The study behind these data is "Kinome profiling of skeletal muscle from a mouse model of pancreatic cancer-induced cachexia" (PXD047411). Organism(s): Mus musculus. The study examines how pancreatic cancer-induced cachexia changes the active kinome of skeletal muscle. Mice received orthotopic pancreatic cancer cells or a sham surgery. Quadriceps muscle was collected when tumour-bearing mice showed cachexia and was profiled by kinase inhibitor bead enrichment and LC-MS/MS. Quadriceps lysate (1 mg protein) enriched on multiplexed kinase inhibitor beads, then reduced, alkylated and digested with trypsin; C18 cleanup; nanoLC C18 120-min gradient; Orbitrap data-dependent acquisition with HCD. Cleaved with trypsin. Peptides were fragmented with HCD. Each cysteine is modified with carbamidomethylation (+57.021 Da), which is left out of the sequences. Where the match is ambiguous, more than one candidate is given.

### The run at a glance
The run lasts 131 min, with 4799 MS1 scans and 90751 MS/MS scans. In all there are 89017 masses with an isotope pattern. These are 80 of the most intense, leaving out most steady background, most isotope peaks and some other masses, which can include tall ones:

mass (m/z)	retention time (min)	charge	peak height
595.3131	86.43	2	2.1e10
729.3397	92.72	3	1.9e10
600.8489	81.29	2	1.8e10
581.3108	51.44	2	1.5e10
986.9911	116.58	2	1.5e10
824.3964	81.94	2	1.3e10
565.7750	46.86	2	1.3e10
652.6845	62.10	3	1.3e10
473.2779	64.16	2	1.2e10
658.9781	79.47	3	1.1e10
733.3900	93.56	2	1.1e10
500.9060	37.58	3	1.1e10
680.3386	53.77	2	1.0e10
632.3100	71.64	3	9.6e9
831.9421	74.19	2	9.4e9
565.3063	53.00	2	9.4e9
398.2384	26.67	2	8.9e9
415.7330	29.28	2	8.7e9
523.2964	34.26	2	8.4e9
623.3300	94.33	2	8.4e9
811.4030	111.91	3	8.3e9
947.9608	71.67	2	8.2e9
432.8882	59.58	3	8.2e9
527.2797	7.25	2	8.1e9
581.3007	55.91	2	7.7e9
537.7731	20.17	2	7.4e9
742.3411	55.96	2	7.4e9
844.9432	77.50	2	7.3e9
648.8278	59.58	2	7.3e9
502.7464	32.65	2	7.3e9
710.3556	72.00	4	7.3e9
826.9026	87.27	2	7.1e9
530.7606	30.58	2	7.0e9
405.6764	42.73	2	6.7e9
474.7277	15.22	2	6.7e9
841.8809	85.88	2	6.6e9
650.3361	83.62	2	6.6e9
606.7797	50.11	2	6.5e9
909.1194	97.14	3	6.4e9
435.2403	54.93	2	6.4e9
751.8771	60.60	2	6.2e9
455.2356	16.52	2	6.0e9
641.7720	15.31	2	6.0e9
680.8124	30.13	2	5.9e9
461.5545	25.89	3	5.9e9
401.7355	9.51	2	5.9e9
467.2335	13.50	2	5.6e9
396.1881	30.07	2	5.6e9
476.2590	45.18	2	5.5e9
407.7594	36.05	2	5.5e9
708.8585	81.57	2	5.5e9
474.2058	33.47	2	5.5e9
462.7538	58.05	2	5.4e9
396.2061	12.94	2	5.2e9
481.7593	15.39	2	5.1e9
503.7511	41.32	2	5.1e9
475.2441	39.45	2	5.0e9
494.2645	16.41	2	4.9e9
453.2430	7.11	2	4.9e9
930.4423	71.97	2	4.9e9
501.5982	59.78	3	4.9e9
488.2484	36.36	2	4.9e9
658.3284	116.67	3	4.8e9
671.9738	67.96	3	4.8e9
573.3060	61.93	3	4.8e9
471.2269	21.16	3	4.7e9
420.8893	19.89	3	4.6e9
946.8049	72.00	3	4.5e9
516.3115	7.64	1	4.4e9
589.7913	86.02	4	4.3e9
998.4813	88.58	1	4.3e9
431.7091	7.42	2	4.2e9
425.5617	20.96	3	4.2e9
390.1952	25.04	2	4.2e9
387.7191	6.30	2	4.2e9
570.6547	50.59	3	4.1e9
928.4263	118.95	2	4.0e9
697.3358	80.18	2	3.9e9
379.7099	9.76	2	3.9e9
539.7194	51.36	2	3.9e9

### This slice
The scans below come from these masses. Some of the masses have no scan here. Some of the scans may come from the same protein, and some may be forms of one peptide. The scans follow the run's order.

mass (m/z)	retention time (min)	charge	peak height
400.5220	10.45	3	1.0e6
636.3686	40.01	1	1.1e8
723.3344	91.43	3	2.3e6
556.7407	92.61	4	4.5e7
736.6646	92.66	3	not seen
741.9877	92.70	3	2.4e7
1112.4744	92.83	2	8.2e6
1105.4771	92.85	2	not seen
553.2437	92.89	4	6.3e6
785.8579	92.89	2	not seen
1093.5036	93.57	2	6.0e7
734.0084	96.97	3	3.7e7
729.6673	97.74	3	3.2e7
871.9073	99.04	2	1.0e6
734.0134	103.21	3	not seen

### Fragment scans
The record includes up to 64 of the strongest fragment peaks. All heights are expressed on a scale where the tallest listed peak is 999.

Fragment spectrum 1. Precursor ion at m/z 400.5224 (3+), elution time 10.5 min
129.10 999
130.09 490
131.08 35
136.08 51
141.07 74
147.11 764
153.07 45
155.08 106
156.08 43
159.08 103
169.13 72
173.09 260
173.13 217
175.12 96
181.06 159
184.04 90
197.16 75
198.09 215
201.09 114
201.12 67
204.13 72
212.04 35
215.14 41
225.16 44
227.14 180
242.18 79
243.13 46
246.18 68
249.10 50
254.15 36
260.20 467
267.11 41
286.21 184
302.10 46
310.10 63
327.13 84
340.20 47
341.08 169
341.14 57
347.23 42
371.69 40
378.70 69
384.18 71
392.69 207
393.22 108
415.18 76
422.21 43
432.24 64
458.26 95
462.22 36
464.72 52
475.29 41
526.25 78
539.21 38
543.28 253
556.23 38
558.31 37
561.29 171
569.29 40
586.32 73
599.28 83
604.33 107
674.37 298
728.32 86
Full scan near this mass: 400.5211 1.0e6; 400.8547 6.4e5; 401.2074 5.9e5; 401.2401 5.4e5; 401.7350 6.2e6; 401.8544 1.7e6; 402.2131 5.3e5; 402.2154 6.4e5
Marked peaks: 147.11 -> y1+, 204.13 -> y2+, 462.22 -> y4+, 599.28 -> y5+, 728.32 -> y6+, 464.72 -> y8++, 201.09 -> b2+, 129.10 -> y1-H2O+, 130.09 -> y1-NH3+, 341.14 -> b4-H2O+, 173.09 -> a2+
Interpretation: AEASLEHEEGK
ID confidence: 99%

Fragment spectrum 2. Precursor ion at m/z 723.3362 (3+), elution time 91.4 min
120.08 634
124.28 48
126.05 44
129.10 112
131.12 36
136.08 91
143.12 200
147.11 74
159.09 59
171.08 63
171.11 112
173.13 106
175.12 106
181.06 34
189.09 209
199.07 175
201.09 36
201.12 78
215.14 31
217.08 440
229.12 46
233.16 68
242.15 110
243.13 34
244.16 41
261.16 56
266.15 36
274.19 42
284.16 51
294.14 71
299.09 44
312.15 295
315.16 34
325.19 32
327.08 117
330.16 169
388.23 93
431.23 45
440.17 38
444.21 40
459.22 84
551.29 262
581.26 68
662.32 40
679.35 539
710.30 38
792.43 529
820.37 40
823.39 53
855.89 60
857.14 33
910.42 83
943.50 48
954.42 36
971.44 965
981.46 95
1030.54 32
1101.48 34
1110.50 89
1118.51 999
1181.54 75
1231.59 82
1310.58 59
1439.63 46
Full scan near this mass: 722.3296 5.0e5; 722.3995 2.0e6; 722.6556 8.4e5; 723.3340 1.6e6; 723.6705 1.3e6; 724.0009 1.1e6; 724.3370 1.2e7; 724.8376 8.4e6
Marked peaks: 147.11 -> y1+, 315.16 -> y3+, 444.21 -> y4+, 581.26 -> y5+, 710.30 -> y6+, 823.39 -> y7+, 910.42 -> y8+, 981.46 -> y9+, 1110.50 -> y10+, 1181.54 -> y11+, 1310.58 -> y12+, 1439.63 -> y13+, 820.37 -> y15++, 855.89 -> y16++, 217.08 -> b2+, 330.16 -> b3+, 129.10 -> y1-H2O+, 199.07 -> b2-H2O+, 312.15 -> b3-H2O+, 189.09 -> a2+
Interpretation: SELQASLEEAEASLEHEE(-18.01)GK
ID confidence: 60%
Alternative assignments: SELQASLEEAEASLEHE(-18.01)EGK, 30%
The site of the modification is ambiguous.

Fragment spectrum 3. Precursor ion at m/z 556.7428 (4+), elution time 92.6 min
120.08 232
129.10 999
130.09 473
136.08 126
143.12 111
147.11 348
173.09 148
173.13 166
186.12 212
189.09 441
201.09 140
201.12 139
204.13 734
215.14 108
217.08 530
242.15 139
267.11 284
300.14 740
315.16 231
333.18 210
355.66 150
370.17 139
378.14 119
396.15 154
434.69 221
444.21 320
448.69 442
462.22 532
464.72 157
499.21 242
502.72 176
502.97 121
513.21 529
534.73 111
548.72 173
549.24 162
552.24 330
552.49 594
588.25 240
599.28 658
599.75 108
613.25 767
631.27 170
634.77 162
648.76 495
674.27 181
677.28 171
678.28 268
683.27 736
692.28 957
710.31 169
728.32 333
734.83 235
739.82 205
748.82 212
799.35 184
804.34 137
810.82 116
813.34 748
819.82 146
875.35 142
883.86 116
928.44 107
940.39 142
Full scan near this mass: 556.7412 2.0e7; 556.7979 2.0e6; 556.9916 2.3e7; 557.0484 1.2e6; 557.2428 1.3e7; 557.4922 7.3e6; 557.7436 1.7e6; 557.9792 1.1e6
Compared with scan 1, the neutral mass is about 1024.40 Da heavier. Recurring here: that scan's y1+, y2+, y4+, y5+, y6+ and y8++.
Marked peaks: 147.11 -> y1+, 204.13 -> y2+, 333.18 -> y3+, 462.22 -> y4+, 599.28 -> y5+, 300.14 -> y5++, 728.32 -> y6+, 928.44 -> y8+, 464.72 -> y8++, 502.72 -> y18++++, 217.08 -> b2+, 129.10 -> y1-H2O+, 130.09 -> y1-NH3+, 186.12 -> y2-H2O+, 315.16 -> y3-H2O+, 444.21 -> y4-H2O+, 710.31 -> y6-H2O+, 355.66 -> y6-H2O++, 875.35 -> y16-NH3++, 189.09 -> a2+, 552.24 -> parent-H2O++++, 552.49 -> parent-NH3++++, 378.14 -> EHE-H2O internal, 396.15 -> EHE internal, 502.97 -> y18++++ 13C
Interpretation: SELQASLEEAEASLEHEEGK plus a calcium ion in place of two protons (+37.947 Da), site not determined
ID confidence: 90%

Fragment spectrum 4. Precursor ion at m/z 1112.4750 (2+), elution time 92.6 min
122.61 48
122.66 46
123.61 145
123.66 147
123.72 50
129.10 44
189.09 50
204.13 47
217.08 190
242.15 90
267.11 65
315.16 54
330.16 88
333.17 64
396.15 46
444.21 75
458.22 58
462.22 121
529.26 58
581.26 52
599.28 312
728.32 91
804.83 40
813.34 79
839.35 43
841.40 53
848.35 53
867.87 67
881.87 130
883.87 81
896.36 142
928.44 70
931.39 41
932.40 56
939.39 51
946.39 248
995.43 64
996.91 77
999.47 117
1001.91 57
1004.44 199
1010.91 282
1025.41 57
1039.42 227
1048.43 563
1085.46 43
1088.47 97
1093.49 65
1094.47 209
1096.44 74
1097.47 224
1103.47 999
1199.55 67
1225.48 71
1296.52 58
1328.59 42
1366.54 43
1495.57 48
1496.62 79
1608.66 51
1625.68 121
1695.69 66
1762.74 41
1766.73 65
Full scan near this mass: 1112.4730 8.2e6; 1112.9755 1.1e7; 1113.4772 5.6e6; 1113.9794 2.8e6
Same neutral mass as scan 3, in a different charge state and at about the same time. The peaks in common include that scan's b2+, y2+, y3+, y4+, y5+, y6+ and y8+.
Marked peaks: 204.13 -> y2+, 333.17 -> y3+, 462.22 -> y4+, 599.28 -> y5+, 728.32 -> y6+, 841.40 -> y7+, 928.44 -> y8+, 999.47 -> y9+, 1199.55 -> y11+, 1328.59 -> y12+, 1495.57 -> y13+, 1608.66 -> y14+, 804.83 -> y14++, 1695.69 -> y15+, 848.35 -> y15++, 1766.73 -> y16+, 883.87 -> y16++, 1004.44 -> y18++, 217.08 -> b2+, 330.16 -> b3+, 458.22 -> b4+, 529.26 -> b5+, 896.36 -> b8+, 1025.41 -> b9+, 1096.44 -> b10+, 1225.48 -> b11+, 1296.52 -> b12+, 1496.62 -> b14+, 1625.68 -> b15+, 1762.74 -> b16+, 881.87 -> b16++, 946.39 -> b17++, 1010.91 -> b18++, 1039.42 -> b19++, 129.10 -> y1-H2O+, 315.16 -> y3-H2O+, 444.21 -> y4-H2O+, 581.26 -> y5-H2O+, 839.35 -> y15-H2O++, 939.39 -> y17-NH3++, 995.43 -> y18-H2O++, 1366.54 -> b13-NH3+, 1001.91 -> b18-H2O++, 189.09 -> a2+, 1103.47 -> parent-H2O++, 242.15 -> LQ internal, 267.11 -> EH internal, 396.15 -> EHE internal
Interpretation: SELQASLEEAEASLEHEEGK with a calcium ion in place of two protons (+37.947 Da) (unlocalised)
ID confidence: 90%

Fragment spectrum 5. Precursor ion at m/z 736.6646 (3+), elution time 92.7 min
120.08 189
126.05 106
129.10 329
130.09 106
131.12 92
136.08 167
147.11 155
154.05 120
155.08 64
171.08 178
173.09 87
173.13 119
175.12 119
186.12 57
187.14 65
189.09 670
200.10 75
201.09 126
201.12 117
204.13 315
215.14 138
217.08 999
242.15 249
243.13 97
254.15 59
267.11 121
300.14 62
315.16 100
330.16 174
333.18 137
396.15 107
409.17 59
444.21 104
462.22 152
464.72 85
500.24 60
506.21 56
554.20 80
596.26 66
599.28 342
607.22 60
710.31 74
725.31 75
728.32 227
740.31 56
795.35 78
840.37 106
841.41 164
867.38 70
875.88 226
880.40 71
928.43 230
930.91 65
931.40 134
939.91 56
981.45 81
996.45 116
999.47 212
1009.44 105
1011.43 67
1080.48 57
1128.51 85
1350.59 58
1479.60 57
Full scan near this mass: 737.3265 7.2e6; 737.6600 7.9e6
Compared with scan 4, the neutral mass is about 15.96 Da lighter. The peaks in common include scan 4's y2+, y3+, y4+, y5+, y6+, y7+, y8+ and y9+. Shifted by that mass, divided by the ion's charge: scan 4's b9+ to 1009.44, b10+ to 1080.48, y13+ to 1479.60, y15++ to 840.37, y16++ to 875.88.
Marked peaks: 147.11 -> y1+, 204.13 -> y2+, 333.18 -> y3+, 462.22 -> y4+, 599.28 -> y5+, 300.14 -> y5++, 728.32 -> y6+, 841.41 -> y7+, 928.43 -> y8+, 464.72 -> y8++, 999.47 -> y9+, 500.24 -> y9++, 1128.51 -> y10+, 1479.60 -> y13+, 740.31 -> y13++, 840.37 -> y15++, 875.88 -> y16++, 939.91 -> y17++, 996.45 -> y18++, 217.08 -> b2+, 330.16 -> b3+, 1009.44 -> b9+, 1080.48 -> b10+, 129.10 -> y1-H2O+, 130.09 -> y1-NH3+, 186.12 -> y2-H2O+, 315.16 -> y3-H2O+, 444.21 -> y4-H2O+, 710.31 -> y6-H2O+, 981.45 -> y9-H2O+, 867.38 -> y16-NH3++, 930.91 -> y17-H2O++, 931.40 -> y17-NH3++, 189.09 -> a2+, 173.09 -> AE-CO internal, 173.13 -> SL-CO internal, 200.10 -> QA internal, 201.09 -> AE internal, 201.12 -> SL internal, 215.14 -> EL-CO internal, 242.15 -> LQ internal, 243.13 -> EL internal, 267.11 -> EH internal, 396.15 -> EHE internal
Interpretation: SELQASLEEAEASLEHEEGK with a sodium ion in place of a proton (+21.982 Da) (unlocalised)
ID confidence: 90%

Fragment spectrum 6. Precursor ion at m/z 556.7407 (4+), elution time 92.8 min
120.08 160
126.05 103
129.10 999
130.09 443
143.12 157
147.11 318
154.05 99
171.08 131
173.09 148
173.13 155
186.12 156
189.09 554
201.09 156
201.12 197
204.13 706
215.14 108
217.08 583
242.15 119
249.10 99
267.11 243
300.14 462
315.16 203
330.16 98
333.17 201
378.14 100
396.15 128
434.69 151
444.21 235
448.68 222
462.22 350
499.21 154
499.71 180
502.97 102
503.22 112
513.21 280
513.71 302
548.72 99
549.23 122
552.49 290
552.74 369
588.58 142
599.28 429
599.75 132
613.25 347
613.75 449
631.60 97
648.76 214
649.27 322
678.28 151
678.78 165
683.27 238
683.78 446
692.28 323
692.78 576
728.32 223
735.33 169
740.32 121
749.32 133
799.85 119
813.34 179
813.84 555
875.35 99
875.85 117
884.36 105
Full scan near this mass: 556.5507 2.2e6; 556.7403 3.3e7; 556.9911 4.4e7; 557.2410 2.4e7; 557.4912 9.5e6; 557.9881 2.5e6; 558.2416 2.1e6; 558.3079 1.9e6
Same neutral mass as scan 4, at another charge and at about the same time. A modification may sit on another residue here, which would move the fragments between the two sites. Recurring here: scan 4's b2+, b3+, y2+, y3+, y4+, y5+ and y6+.
Marked peaks: 147.11 -> y1+, 204.13 -> y2+, 333.17 -> y3+, 462.22 -> y4+, 599.28 -> y5+, 300.14 -> y5++, 728.32 -> y6+, 683.78 -> y12++, 217.08 -> b2+, 330.16 -> b3+, 129.10 -> y1-H2O+, 130.09 -> y1-NH3+, 186.12 -> y2-H2O+, 315.16 -> y3-H2O+, 444.21 -> y4-H2O+, 875.35 -> y16-NH3++, 189.09 -> a2+, 552.49 -> parent-NH3++++, 378.14 -> EHE-H2O internal, 396.15 -> EHE internal, 552.74 -> parent-NH3++++ 13C, 875.85 -> y16-NH3++ 13C
Interpretation: SELQASLEEAEASLEHEEGK and a calcium ion in place of two protons (+37.947 Da), position not fixed by the fragments
ID confidence: 90%

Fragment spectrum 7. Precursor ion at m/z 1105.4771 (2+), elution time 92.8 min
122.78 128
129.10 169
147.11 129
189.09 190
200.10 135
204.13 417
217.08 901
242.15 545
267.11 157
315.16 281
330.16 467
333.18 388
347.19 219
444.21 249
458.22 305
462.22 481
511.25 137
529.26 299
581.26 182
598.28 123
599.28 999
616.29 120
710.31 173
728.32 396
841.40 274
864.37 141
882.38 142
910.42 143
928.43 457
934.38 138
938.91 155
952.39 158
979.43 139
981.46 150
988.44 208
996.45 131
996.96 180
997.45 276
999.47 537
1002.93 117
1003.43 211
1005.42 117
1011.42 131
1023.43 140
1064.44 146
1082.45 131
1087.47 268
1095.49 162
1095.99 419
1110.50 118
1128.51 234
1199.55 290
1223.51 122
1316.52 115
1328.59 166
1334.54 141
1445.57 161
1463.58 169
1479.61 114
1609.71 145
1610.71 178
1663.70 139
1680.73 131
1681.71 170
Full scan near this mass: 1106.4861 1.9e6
Against scan 5, the neutral mass is about 1.97 Da heavier. The peaks in common include that scan's y3+, y4+, y5+, y6+, y7+, y8+, y9+ and y10+. Shifted by that mass, divided by the ion's charge: that scan's b9+ to 1011.42, b10+ to 1082.45, y18++ to 997.45.
Marked peaks: 147.11 -> y1+, 204.13 -> y2+, 333.18 -> y3+, 462.22 -> y4+, 599.28 -> y5+, 728.32 -> y6+, 841.40 -> y7+, 928.43 -> y8+, 999.47 -> y9+, 1128.51 -> y10+, 1199.55 -> y11+, 1328.59 -> y12+, 1681.71 -> y15+, 997.45 -> y18++, 217.08 -> b2+, 330.16 -> b3+, 458.22 -> b4+, 529.26 -> b5+, 616.29 -> b6+, 882.38 -> b8+, 1011.42 -> b9+, 1082.45 -> b10+, 129.10 -> y1-H2O+, 315.16 -> y3-H2O+, 444.21 -> y4-H2O+, 581.26 -> y5-H2O+, 710.31 -> y6-H2O+, 910.42 -> y8-H2O+, 981.46 -> y9-H2O+, 1110.50 -> y10-H2O+, 1463.58 -> y13-H2O+, 1663.70 -> y15-H2O+, 988.44 -> y18-H2O++, 511.25 -> b5-H2O+, 598.28 -> b6-H2O+, 864.37 -> b8-H2O+, 1064.44 -> b10-H2O+, 1023.43 -> b19-H2O++, 189.09 -> a2+, 200.10 -> QA internal, 242.15 -> LQ internal, 267.11 -> EH internal
Interpretation: SELQASLEEAEASLEHEEGK, carrying an aluminium ion in place of three protons (+23.958 Da) at an undetermined site
ID confidence: 90%

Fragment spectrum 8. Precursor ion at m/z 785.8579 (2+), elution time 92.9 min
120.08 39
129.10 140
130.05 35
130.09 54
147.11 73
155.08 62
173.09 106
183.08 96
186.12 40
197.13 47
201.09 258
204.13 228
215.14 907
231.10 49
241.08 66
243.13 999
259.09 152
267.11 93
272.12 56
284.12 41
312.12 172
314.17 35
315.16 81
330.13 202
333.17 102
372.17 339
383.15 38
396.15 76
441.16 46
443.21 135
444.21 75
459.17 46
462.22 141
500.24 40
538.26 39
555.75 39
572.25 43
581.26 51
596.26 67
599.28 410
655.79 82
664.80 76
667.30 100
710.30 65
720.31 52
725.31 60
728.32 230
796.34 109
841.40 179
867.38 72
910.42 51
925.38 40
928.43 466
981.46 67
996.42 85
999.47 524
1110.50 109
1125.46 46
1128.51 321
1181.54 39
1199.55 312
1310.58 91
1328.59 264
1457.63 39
Compared with scan 1, the neutral mass is about 371.16 Da heavier. Recurring here: that scan's y1+, y2+, y4+, y5+ and y6+. Moved by the same mass: scan 1's b2+ to 572.25 (b5+ here).
Marked peaks: 147.11 -> y1+, 204.13 -> y2+, 333.17 -> y3+, 462.22 -> y4+, 599.28 -> y5+, 728.32 -> y6+, 841.40 -> y7+, 928.43 -> y8+, 999.47 -> y9+, 500.24 -> y9++, 1128.51 -> y10+, 1199.55 -> y11+, 1328.59 -> y12+, 664.80 -> y12++, 1457.63 -> y13+, 243.13 -> b2+, 372.17 -> b3+, 443.21 -> b4+, 572.25 -> b5+, 129.10 -> y1-H2O+, 130.09 -> y1-NH3+, 186.12 -> y2-H2O+, 315.16 -> y3-H2O+, 444.21 -> y4-H2O+, 581.26 -> y5-H2O+, 710.30 -> y6-H2O+, 910.42 -> y8-H2O+, 981.46 -> y9-H2O+, 1110.50 -> y10-H2O+, 555.75 -> y10-H2O++, 1181.54 -> y11-H2O+, 1310.58 -> y12-H2O+, 655.79 -> y12-H2O++, 720.31 -> y13-H2O++, 215.14 -> a2+, 173.09 -> EA-CO internal, 183.08 -> EA-H2O internal, 201.09 -> EA internal, 231.10 -> EE-CO internal, 241.08 -> EE-H2O internal, 259.09 -> EE internal, 267.11 -> EH internal, 272.12 -> AEA internal, 312.12 -> EEA-H2O internal, 330.13 -> EEA internal, 396.15 -> EHE internal, 459.17 -> EEAE internal
Interpretation: LEEAEASLEHEEGK
ID confidence: 99%

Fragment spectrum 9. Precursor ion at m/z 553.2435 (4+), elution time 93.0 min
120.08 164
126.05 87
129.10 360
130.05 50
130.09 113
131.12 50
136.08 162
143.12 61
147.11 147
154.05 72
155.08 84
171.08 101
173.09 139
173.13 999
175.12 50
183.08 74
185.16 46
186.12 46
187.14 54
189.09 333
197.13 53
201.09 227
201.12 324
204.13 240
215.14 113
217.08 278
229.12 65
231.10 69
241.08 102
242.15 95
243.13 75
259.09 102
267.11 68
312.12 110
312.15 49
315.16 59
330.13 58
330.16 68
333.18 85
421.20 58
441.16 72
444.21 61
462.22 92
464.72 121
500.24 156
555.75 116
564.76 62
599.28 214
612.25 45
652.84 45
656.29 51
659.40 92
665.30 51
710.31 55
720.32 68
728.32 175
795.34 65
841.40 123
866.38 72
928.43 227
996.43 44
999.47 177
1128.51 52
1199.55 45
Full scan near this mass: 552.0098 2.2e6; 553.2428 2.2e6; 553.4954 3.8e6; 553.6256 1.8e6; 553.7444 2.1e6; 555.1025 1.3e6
The same neutral mass as scan 7, in a different charge state and at about the same time. Shared peaks include that scan's y4+, y5+, y6+, y7+, y8+, y9+, y10+ and y11+.
Marked peaks: 147.11 -> y1+, 204.13 -> y2+, 333.18 -> y3+, 462.22 -> y4+, 599.28 -> y5+, 728.32 -> y6+, 841.40 -> y7+, 421.20 -> y7++, 928.43 -> y8+, 464.72 -> y8++, 999.47 -> y9+, 500.24 -> y9++, 1128.51 -> y10+, 564.76 -> y10++, 1199.55 -> y11+, 665.30 -> y18+++, 217.08 -> b2+, 330.16 -> b3+, 129.10 -> y1-H2O+, 130.09 -> y1-NH3+, 186.12 -> y2-H2O+, 315.16 -> y3-H2O+, 444.21 -> y4-H2O+, 710.31 -> y6-H2O+, 555.75 -> y10-H2O++, 312.15 -> b3-H2O+, 189.09 -> a2+, 173.09 -> EA-CO internal, 173.13 -> SL-CO internal, 183.08 -> EA-H2O internal, 201.09 -> EA internal, 201.12 -> SL internal, 215.14 -> EL-CO internal, 231.10 -> EE-CO internal, 241.08 -> EE-H2O internal, 242.15 -> LQ internal, 243.13 -> EL internal, 259.09 -> EE internal, 267.11 -> EH internal, 312.12 -> EAE-H2O internal, 330.13 -> EAE internal
Interpretation: SELQASLEEAEASLEHEEGK with an aluminium ion in place of three protons (+23.958 Da) (unlocalised)
ID confidence: 90%

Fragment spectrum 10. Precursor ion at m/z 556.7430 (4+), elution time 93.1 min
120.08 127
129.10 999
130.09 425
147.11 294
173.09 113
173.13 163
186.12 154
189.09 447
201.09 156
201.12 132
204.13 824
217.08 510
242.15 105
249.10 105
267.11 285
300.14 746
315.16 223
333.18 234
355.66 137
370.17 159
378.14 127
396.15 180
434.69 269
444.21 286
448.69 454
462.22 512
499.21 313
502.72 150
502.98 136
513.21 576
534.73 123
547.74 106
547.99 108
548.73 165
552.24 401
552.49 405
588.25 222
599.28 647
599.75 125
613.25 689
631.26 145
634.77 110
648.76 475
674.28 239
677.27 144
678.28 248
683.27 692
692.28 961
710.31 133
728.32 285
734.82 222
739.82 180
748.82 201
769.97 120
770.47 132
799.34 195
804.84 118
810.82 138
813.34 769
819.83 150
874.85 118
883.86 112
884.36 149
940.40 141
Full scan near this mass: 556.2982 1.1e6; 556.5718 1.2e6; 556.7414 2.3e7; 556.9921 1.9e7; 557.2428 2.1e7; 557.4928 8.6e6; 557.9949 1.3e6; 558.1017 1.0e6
Same precursor as scan 3. Recurring here: scan 3's y1+, y2+, y3+, y4+, y5+, y5++, y6+ and y18++++.
Marked peaks: 147.11 -> y1+, 204.13 -> y2+, 333.18 -> y3+, 462.22 -> y4+, 599.28 -> y5+, 300.14 -> y5++, 728.32 -> y6+, 804.84 -> y14++, 502.72 -> y18++++, 217.08 -> b2+, 129.10 -> y1-H2O+, 130.09 -> y1-NH3+, 186.12 -> y2-H2O+, 315.16 -> y3-H2O+, 444.21 -> y4-H2O+, 710.31 -> y6-H2O+, 355.66 -> y6-H2O++, 189.09 -> a2+, 552.24 -> parent-H2O++++, 552.49 -> parent-NH3++++, 378.14 -> EHE-H2O internal, 396.15 -> EHE internal, 502.98 -> y18++++ 13C
Interpretation: SELQASLEEAEASLEHEEGK plus a calcium ion in place of two protons (+37.947 Da), site not determined
ID confidence: 90%

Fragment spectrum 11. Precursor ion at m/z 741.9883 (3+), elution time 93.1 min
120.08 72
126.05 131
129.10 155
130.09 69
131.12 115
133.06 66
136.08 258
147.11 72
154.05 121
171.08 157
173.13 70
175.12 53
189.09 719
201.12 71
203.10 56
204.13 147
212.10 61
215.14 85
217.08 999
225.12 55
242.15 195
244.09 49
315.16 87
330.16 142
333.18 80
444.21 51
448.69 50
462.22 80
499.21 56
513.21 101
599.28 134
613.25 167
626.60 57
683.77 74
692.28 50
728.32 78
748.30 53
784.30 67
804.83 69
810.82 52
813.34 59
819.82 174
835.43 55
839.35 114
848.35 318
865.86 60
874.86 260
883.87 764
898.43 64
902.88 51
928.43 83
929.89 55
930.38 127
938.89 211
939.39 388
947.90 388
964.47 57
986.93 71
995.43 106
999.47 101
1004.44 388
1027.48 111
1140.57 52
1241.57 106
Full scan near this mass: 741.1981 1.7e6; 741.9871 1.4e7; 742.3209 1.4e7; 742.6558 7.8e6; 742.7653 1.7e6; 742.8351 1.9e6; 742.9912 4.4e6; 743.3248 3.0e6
The same neutral mass as scan 10, in a different charge state and at about the same time. A modification may sit on another residue here, which would move the fragments between the two sites. The peaks in common include that scan's b2+, y1+, y2+, y3+, y4+, y5+, y6+ and y14++.
Marked peaks: 147.11 -> y1+, 204.13 -> y2+, 333.18 -> y3+, 462.22 -> y4+, 599.28 -> y5+, 728.32 -> y6+, 928.43 -> y8+, 999.47 -> y9+, 683.77 -> y12++, 748.30 -> y13++, 804.83 -> y14++, 848.35 -> y15++, 883.87 -> y16++, 947.90 -> y17++, 1004.44 -> y18++, 217.08 -> b2+, 330.16 -> b3+, 129.10 -> y1-H2O+, 130.09 -> y1-NH3+, 315.16 -> y3-H2O+, 444.21 -> y4-H2O+, 839.35 -> y15-H2O++, 874.86 -> y16-H2O++, 938.89 -> y17-H2O++, 939.39 -> y17-NH3++, 995.43 -> y18-H2O++, 189.09 -> a2+, 173.13 -> SL-CO internal, 201.12 -> SL internal, 242.15 -> LQ internal
Interpretation: SELQASLEEAEASLEHEEGK and a calcium ion in place of two protons (+37.947 Da), position not fixed by the fragments
ID confidence: 90%

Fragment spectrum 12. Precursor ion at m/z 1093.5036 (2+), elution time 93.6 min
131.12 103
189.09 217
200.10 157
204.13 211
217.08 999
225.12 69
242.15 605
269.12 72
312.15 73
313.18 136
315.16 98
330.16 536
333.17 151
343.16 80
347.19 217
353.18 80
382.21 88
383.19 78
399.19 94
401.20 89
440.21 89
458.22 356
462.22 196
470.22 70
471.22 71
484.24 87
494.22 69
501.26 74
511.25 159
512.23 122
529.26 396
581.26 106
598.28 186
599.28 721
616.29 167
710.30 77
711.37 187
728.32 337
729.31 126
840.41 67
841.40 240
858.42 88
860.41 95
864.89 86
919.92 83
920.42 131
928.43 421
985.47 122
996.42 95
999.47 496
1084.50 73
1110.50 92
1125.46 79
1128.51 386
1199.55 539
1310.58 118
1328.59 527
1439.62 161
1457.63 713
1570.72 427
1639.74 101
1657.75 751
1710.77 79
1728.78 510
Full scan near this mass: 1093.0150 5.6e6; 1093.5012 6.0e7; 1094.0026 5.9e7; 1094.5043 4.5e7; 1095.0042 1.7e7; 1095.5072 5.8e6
Compared with scan 5, this peptide measures about 21.98 Da lighter. The peaks in common include scan 5's y3+, y4+, y5+, y6+, y7+, y8+, y9+ and y10+. Moved by the same mass, divided by the ion's charge: scan 5's y13+ to 1457.63, y16++ to 864.89, y18++ to 985.47.
Marked peaks: 204.13 -> y2+, 333.17 -> y3+, 462.22 -> y4+, 599.28 -> y5+, 728.32 -> y6+, 841.40 -> y7+, 928.43 -> y8+, 999.47 -> y9+, 1128.51 -> y10+, 1199.55 -> y11+, 1328.59 -> y12+, 1457.63 -> y13+, 1570.72 -> y14+, 1657.75 -> y15+, 1728.78 -> y16+, 864.89 -> y16++, 985.47 -> y18++, 217.08 -> b2+, 330.16 -> b3+, 458.22 -> b4+, 529.26 -> b5+, 616.29 -> b6+, 858.42 -> b8+, 315.16 -> y3-H2O+, 581.26 -> y5-H2O+, 710.30 -> y6-H2O+, 1110.50 -> y10-H2O+, 1310.58 -> y12-H2O+, 1439.62 -> y13-H2O+, 1639.74 -> y15-H2O+, 1710.77 -> y16-H2O+, 919.92 -> y17-H2O++, 920.42 -> y17-NH3++, 312.15 -> b3-H2O+, 440.21 -> b4-H2O+, 511.25 -> b5-H2O+, 598.28 -> b6-H2O+, 711.37 -> b7-H2O+, 840.41 -> b8-H2O+, 189.09 -> a2+, 501.26 -> a5+, 1084.50 -> parent-H2O++, 200.10 -> QA internal, 242.15 -> LQ internal, 313.18 -> LQA internal, 401.20 -> ASLE internal
Interpretation: SELQASLEEAEASLEHEEGK
ID confidence: 99%

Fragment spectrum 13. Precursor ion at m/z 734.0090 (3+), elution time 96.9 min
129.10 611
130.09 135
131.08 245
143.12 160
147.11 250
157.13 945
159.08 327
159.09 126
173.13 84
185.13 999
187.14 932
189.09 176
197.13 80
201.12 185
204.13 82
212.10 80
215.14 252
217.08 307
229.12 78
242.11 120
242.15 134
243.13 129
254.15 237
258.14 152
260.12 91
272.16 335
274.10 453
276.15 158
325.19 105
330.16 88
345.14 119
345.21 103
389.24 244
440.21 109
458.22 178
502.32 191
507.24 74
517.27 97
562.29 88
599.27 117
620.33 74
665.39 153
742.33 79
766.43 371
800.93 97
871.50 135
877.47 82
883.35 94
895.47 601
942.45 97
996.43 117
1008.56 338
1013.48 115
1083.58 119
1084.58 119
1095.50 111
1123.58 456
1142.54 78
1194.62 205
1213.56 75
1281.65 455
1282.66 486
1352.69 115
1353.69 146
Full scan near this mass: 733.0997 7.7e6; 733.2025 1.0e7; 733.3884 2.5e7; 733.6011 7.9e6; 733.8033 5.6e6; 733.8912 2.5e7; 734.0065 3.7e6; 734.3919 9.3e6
Marked peaks: 147.11 -> y1+, 204.13 -> y2+, 599.27 -> y5+, 742.33 -> y6+, 942.45 -> y8+, 1013.48 -> y9+, 507.24 -> y9++, 1142.54 -> y10+, 1213.56 -> y11+, 217.08 -> b2+, 330.16 -> b3+, 458.22 -> b4+, 129.10 -> y1-H2O+, 130.09 -> y1-NH3+, 440.21 -> b4-H2O+, 189.09 -> a2+
Interpretation: SELQASLEEAEASLE(+14.02)HEEGK
ID confidence: 35%

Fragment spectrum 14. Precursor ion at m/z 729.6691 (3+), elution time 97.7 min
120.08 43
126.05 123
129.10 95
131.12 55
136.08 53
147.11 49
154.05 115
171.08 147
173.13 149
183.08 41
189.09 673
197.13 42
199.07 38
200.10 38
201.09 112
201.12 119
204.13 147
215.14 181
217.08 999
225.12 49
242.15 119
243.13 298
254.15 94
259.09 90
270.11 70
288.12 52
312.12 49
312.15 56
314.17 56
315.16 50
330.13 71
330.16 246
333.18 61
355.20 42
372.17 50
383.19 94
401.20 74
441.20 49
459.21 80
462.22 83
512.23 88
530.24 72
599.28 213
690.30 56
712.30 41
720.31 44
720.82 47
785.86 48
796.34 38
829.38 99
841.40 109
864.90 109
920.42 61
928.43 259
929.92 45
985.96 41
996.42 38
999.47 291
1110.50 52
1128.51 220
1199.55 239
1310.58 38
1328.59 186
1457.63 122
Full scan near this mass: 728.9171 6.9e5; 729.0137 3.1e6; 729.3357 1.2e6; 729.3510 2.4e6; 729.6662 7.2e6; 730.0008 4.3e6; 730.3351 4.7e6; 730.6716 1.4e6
Against scan 12, the neutral mass is about 0.99 Da heavier. Recurring here: scan 12's y7+, y8+, y9+, y10+, y11+, y12+, y13+ and y16++. Shifted by that mass, divided by the ion's charge: scan 12's b4+ to 459.21, b5+ to 530.24, y18++ to 985.96.
Marked peaks: 147.11 -> y1+, 204.13 -> y2+, 333.18 -> y3+, 462.22 -> y4+, 599.28 -> y5+, 841.40 -> y7+, 928.43 -> y8+, 999.47 -> y9+, 1128.51 -> y10+, 1199.55 -> y11+, 1328.59 -> y12+, 1457.63 -> y13+, 785.86 -> y14++, 829.38 -> y15++, 864.90 -> y16++, 985.96 -> y18++, 217.08 -> b2+, 330.16 -> b3+, 459.21 -> b4+, 530.24 -> b5+, 129.10 -> y1-H2O+, 315.16 -> y3-H2O+, 1110.50 -> y10-H2O+, 1310.58 -> y12-H2O+, 720.31 -> y13-H2O++, 920.42 -> y17-H2O++, 199.07 -> b2-H2O+, 312.15 -> b3-H2O+, 441.20 -> b4-H2O+, 512.23 -> b5-H2O+, 189.09 -> a2+, 173.13 -> SL-CO internal, 201.09 -> Q(+0.98)A internal, 201.12 -> SL internal, 215.14 -> EL-CO internal, 225.12 -> EL-H2O internal, 243.13 -> EL internal, 259.09 -> EE internal, 270.11 -> Q(+0.98)AS-H2O internal, 288.12 -> Q(+0.98)AS internal, 312.12 -> EEA-H2O internal, 314.17 -> LQ(+0.98)A internal, 330.13 -> EEA internal, 372.17 -> ELQ(+0.98) internal, 401.20 -> LQ(+0.98)AS internal, 720.82 -> y13-H2O++ 13C
Interpretation: SELQ(+0.98)ASLEEAEASLEHEEGK
ID confidence: 99%

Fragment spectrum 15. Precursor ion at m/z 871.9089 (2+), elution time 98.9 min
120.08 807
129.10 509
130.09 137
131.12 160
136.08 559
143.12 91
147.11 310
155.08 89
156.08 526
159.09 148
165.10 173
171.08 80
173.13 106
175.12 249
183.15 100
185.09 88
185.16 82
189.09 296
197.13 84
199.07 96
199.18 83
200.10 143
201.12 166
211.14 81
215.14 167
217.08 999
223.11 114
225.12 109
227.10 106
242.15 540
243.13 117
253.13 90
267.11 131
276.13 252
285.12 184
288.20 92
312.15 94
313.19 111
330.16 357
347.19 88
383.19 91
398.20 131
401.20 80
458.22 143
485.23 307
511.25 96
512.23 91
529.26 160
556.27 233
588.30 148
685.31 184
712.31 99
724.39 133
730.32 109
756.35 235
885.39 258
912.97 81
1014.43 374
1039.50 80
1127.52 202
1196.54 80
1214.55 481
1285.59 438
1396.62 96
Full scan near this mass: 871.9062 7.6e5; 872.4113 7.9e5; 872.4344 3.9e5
Compared with scan 12, this peptide measures about 443.19 Da lighter. The peaks in common include scan 12's b2+, b3+, b4+ and b5+. Moved by the same mass: that scan's y7+ to 398.20 (y3+ here), y8+ to 485.23 (y4+ here), y9+ to 556.27 (y5+ here), y10+ to 685.31 (y6+ here), y11+ to 756.35 (y7+ here).
Marked peaks: 156.08 -> y1+, 285.12 -> y2+, 398.20 -> y3+, 485.23 -> y4+, 556.27 -> y5+, 685.31 -> y6+, 756.35 -> y7+, 885.39 -> y8+, 1014.43 -> y9+, 1127.52 -> y10+, 1214.55 -> y11+, 1285.59 -> y12+, 217.08 -> b2+, 330.16 -> b3+, 458.22 -> b4+, 529.26 -> b5+, 267.11 -> y2-H2O+, 1196.54 -> y11-H2O+, 1396.62 -> y13-NH3+, 199.07 -> b2-H2O+, 312.15 -> b3-H2O+, 511.25 -> b5-H2O+, 512.23 -> b5-NH3+, 189.09 -> a2+, 173.13 -> SL-CO internal, 200.10 -> QA internal, 201.12 -> SL internal, 215.14 -> EL-CO internal, 225.12 -> EL-H2O internal, 242.15 -> LQ internal, 243.13 -> EL internal, 313.19 -> LQA internal, 401.20 -> ASLE internal
Interpretation: SELQASLEEAEASLEH
ID confidence: 99%

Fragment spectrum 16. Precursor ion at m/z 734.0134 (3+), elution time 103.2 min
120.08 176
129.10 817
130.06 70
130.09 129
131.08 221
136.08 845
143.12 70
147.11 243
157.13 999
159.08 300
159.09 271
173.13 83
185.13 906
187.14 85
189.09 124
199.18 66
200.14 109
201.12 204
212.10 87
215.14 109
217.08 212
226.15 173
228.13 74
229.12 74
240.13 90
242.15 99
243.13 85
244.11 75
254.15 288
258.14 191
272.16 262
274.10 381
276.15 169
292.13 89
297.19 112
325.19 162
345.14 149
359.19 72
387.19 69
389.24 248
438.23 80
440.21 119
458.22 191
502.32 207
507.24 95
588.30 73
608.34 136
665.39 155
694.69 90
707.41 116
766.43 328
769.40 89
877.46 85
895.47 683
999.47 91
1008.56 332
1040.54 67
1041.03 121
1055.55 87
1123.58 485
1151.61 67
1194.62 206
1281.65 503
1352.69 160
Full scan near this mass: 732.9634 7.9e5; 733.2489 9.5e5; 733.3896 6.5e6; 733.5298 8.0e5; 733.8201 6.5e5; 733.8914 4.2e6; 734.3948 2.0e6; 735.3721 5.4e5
Marked peaks: 147.11 -> y1+, 999.47 -> y9+, 217.08 -> b2+, 458.22 -> b4+, 129.10 -> y1-H2O+, 130.09 -> y1-NH3+, 440.21 -> b4-H2O+, 189.09 -> a2+
Interpretation: SELQASLEEAE(+14.02)ASLEHEEGK
ID confidence: 10%
Alternative assignments: SELQASLE(+14.02)EAEASLEHEEGK, 10%; SELQASLEE(+14.02)AEASLEHEEGK, 10%
The site of the modification is ambiguous.

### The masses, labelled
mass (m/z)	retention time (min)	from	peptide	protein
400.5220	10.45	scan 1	AEASLEHEEGK	Myh4 (or a close relative)
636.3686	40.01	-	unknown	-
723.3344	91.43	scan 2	SELQASLEEAEASLEHEE(-18.01)GK (site uncertain)	Myh4
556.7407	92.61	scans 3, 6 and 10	SELQASLEEAEASLEHEEGK plus a calcium ion in place of two protons (+37.947 Da), site not determined	Myh4
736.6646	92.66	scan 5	SELQASLEEAEASLEHEEGK plus a sodium ion in place of a proton (+21.982 Da), site not determined	Myh4
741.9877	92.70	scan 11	SELQASLEEAEASLEHEEGK plus a calcium ion in place of two protons (+37.947 Da), site not determined	Myh4
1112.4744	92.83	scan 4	SELQASLEEAEASLEHEEGK with a calcium ion in place of two protons (+37.947 Da) (unlocalised)	Myh4
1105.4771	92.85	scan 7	SELQASLEEAEASLEHEEGK + an aluminium ion in place of three protons (+23.958 Da) (site open)	Myh4
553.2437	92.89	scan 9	SELQASLEEAEASLEHEEGK plus an aluminium ion in place of three protons (+23.958 Da), site not determined	Myh4
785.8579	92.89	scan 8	LEEAEASLEHEEGK	Myh4 (or a close relative)
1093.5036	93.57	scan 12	SELQASLEEAEASLEHEEGK	Myh4
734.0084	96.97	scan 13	SELQASLEEAEASLE(+14.02)HEEGK (only a guess)	Myh4, if the peptide is right
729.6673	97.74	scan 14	SELQ(+0.98)ASLEEAEASLEHEEGK	Myh4
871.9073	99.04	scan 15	SELQASLEEAEASLEH	Myh4
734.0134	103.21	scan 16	SELQASLEEAE(+14.02)ASLEHEEGK (only a guess)	Myh4, if the peptide is right

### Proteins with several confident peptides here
- Scans 1, 2, 3, 4, 5, 6, 7, 8, 9, 10, 11, 12, 14 and 15: 4 peptides of Myosin-4 (Myh4, Q5SX39). These scans cover residues 1542-1561 of its 1939 residues. 2 of the peptides could also come from a close relative. Scans 13 and 16 may belong here too.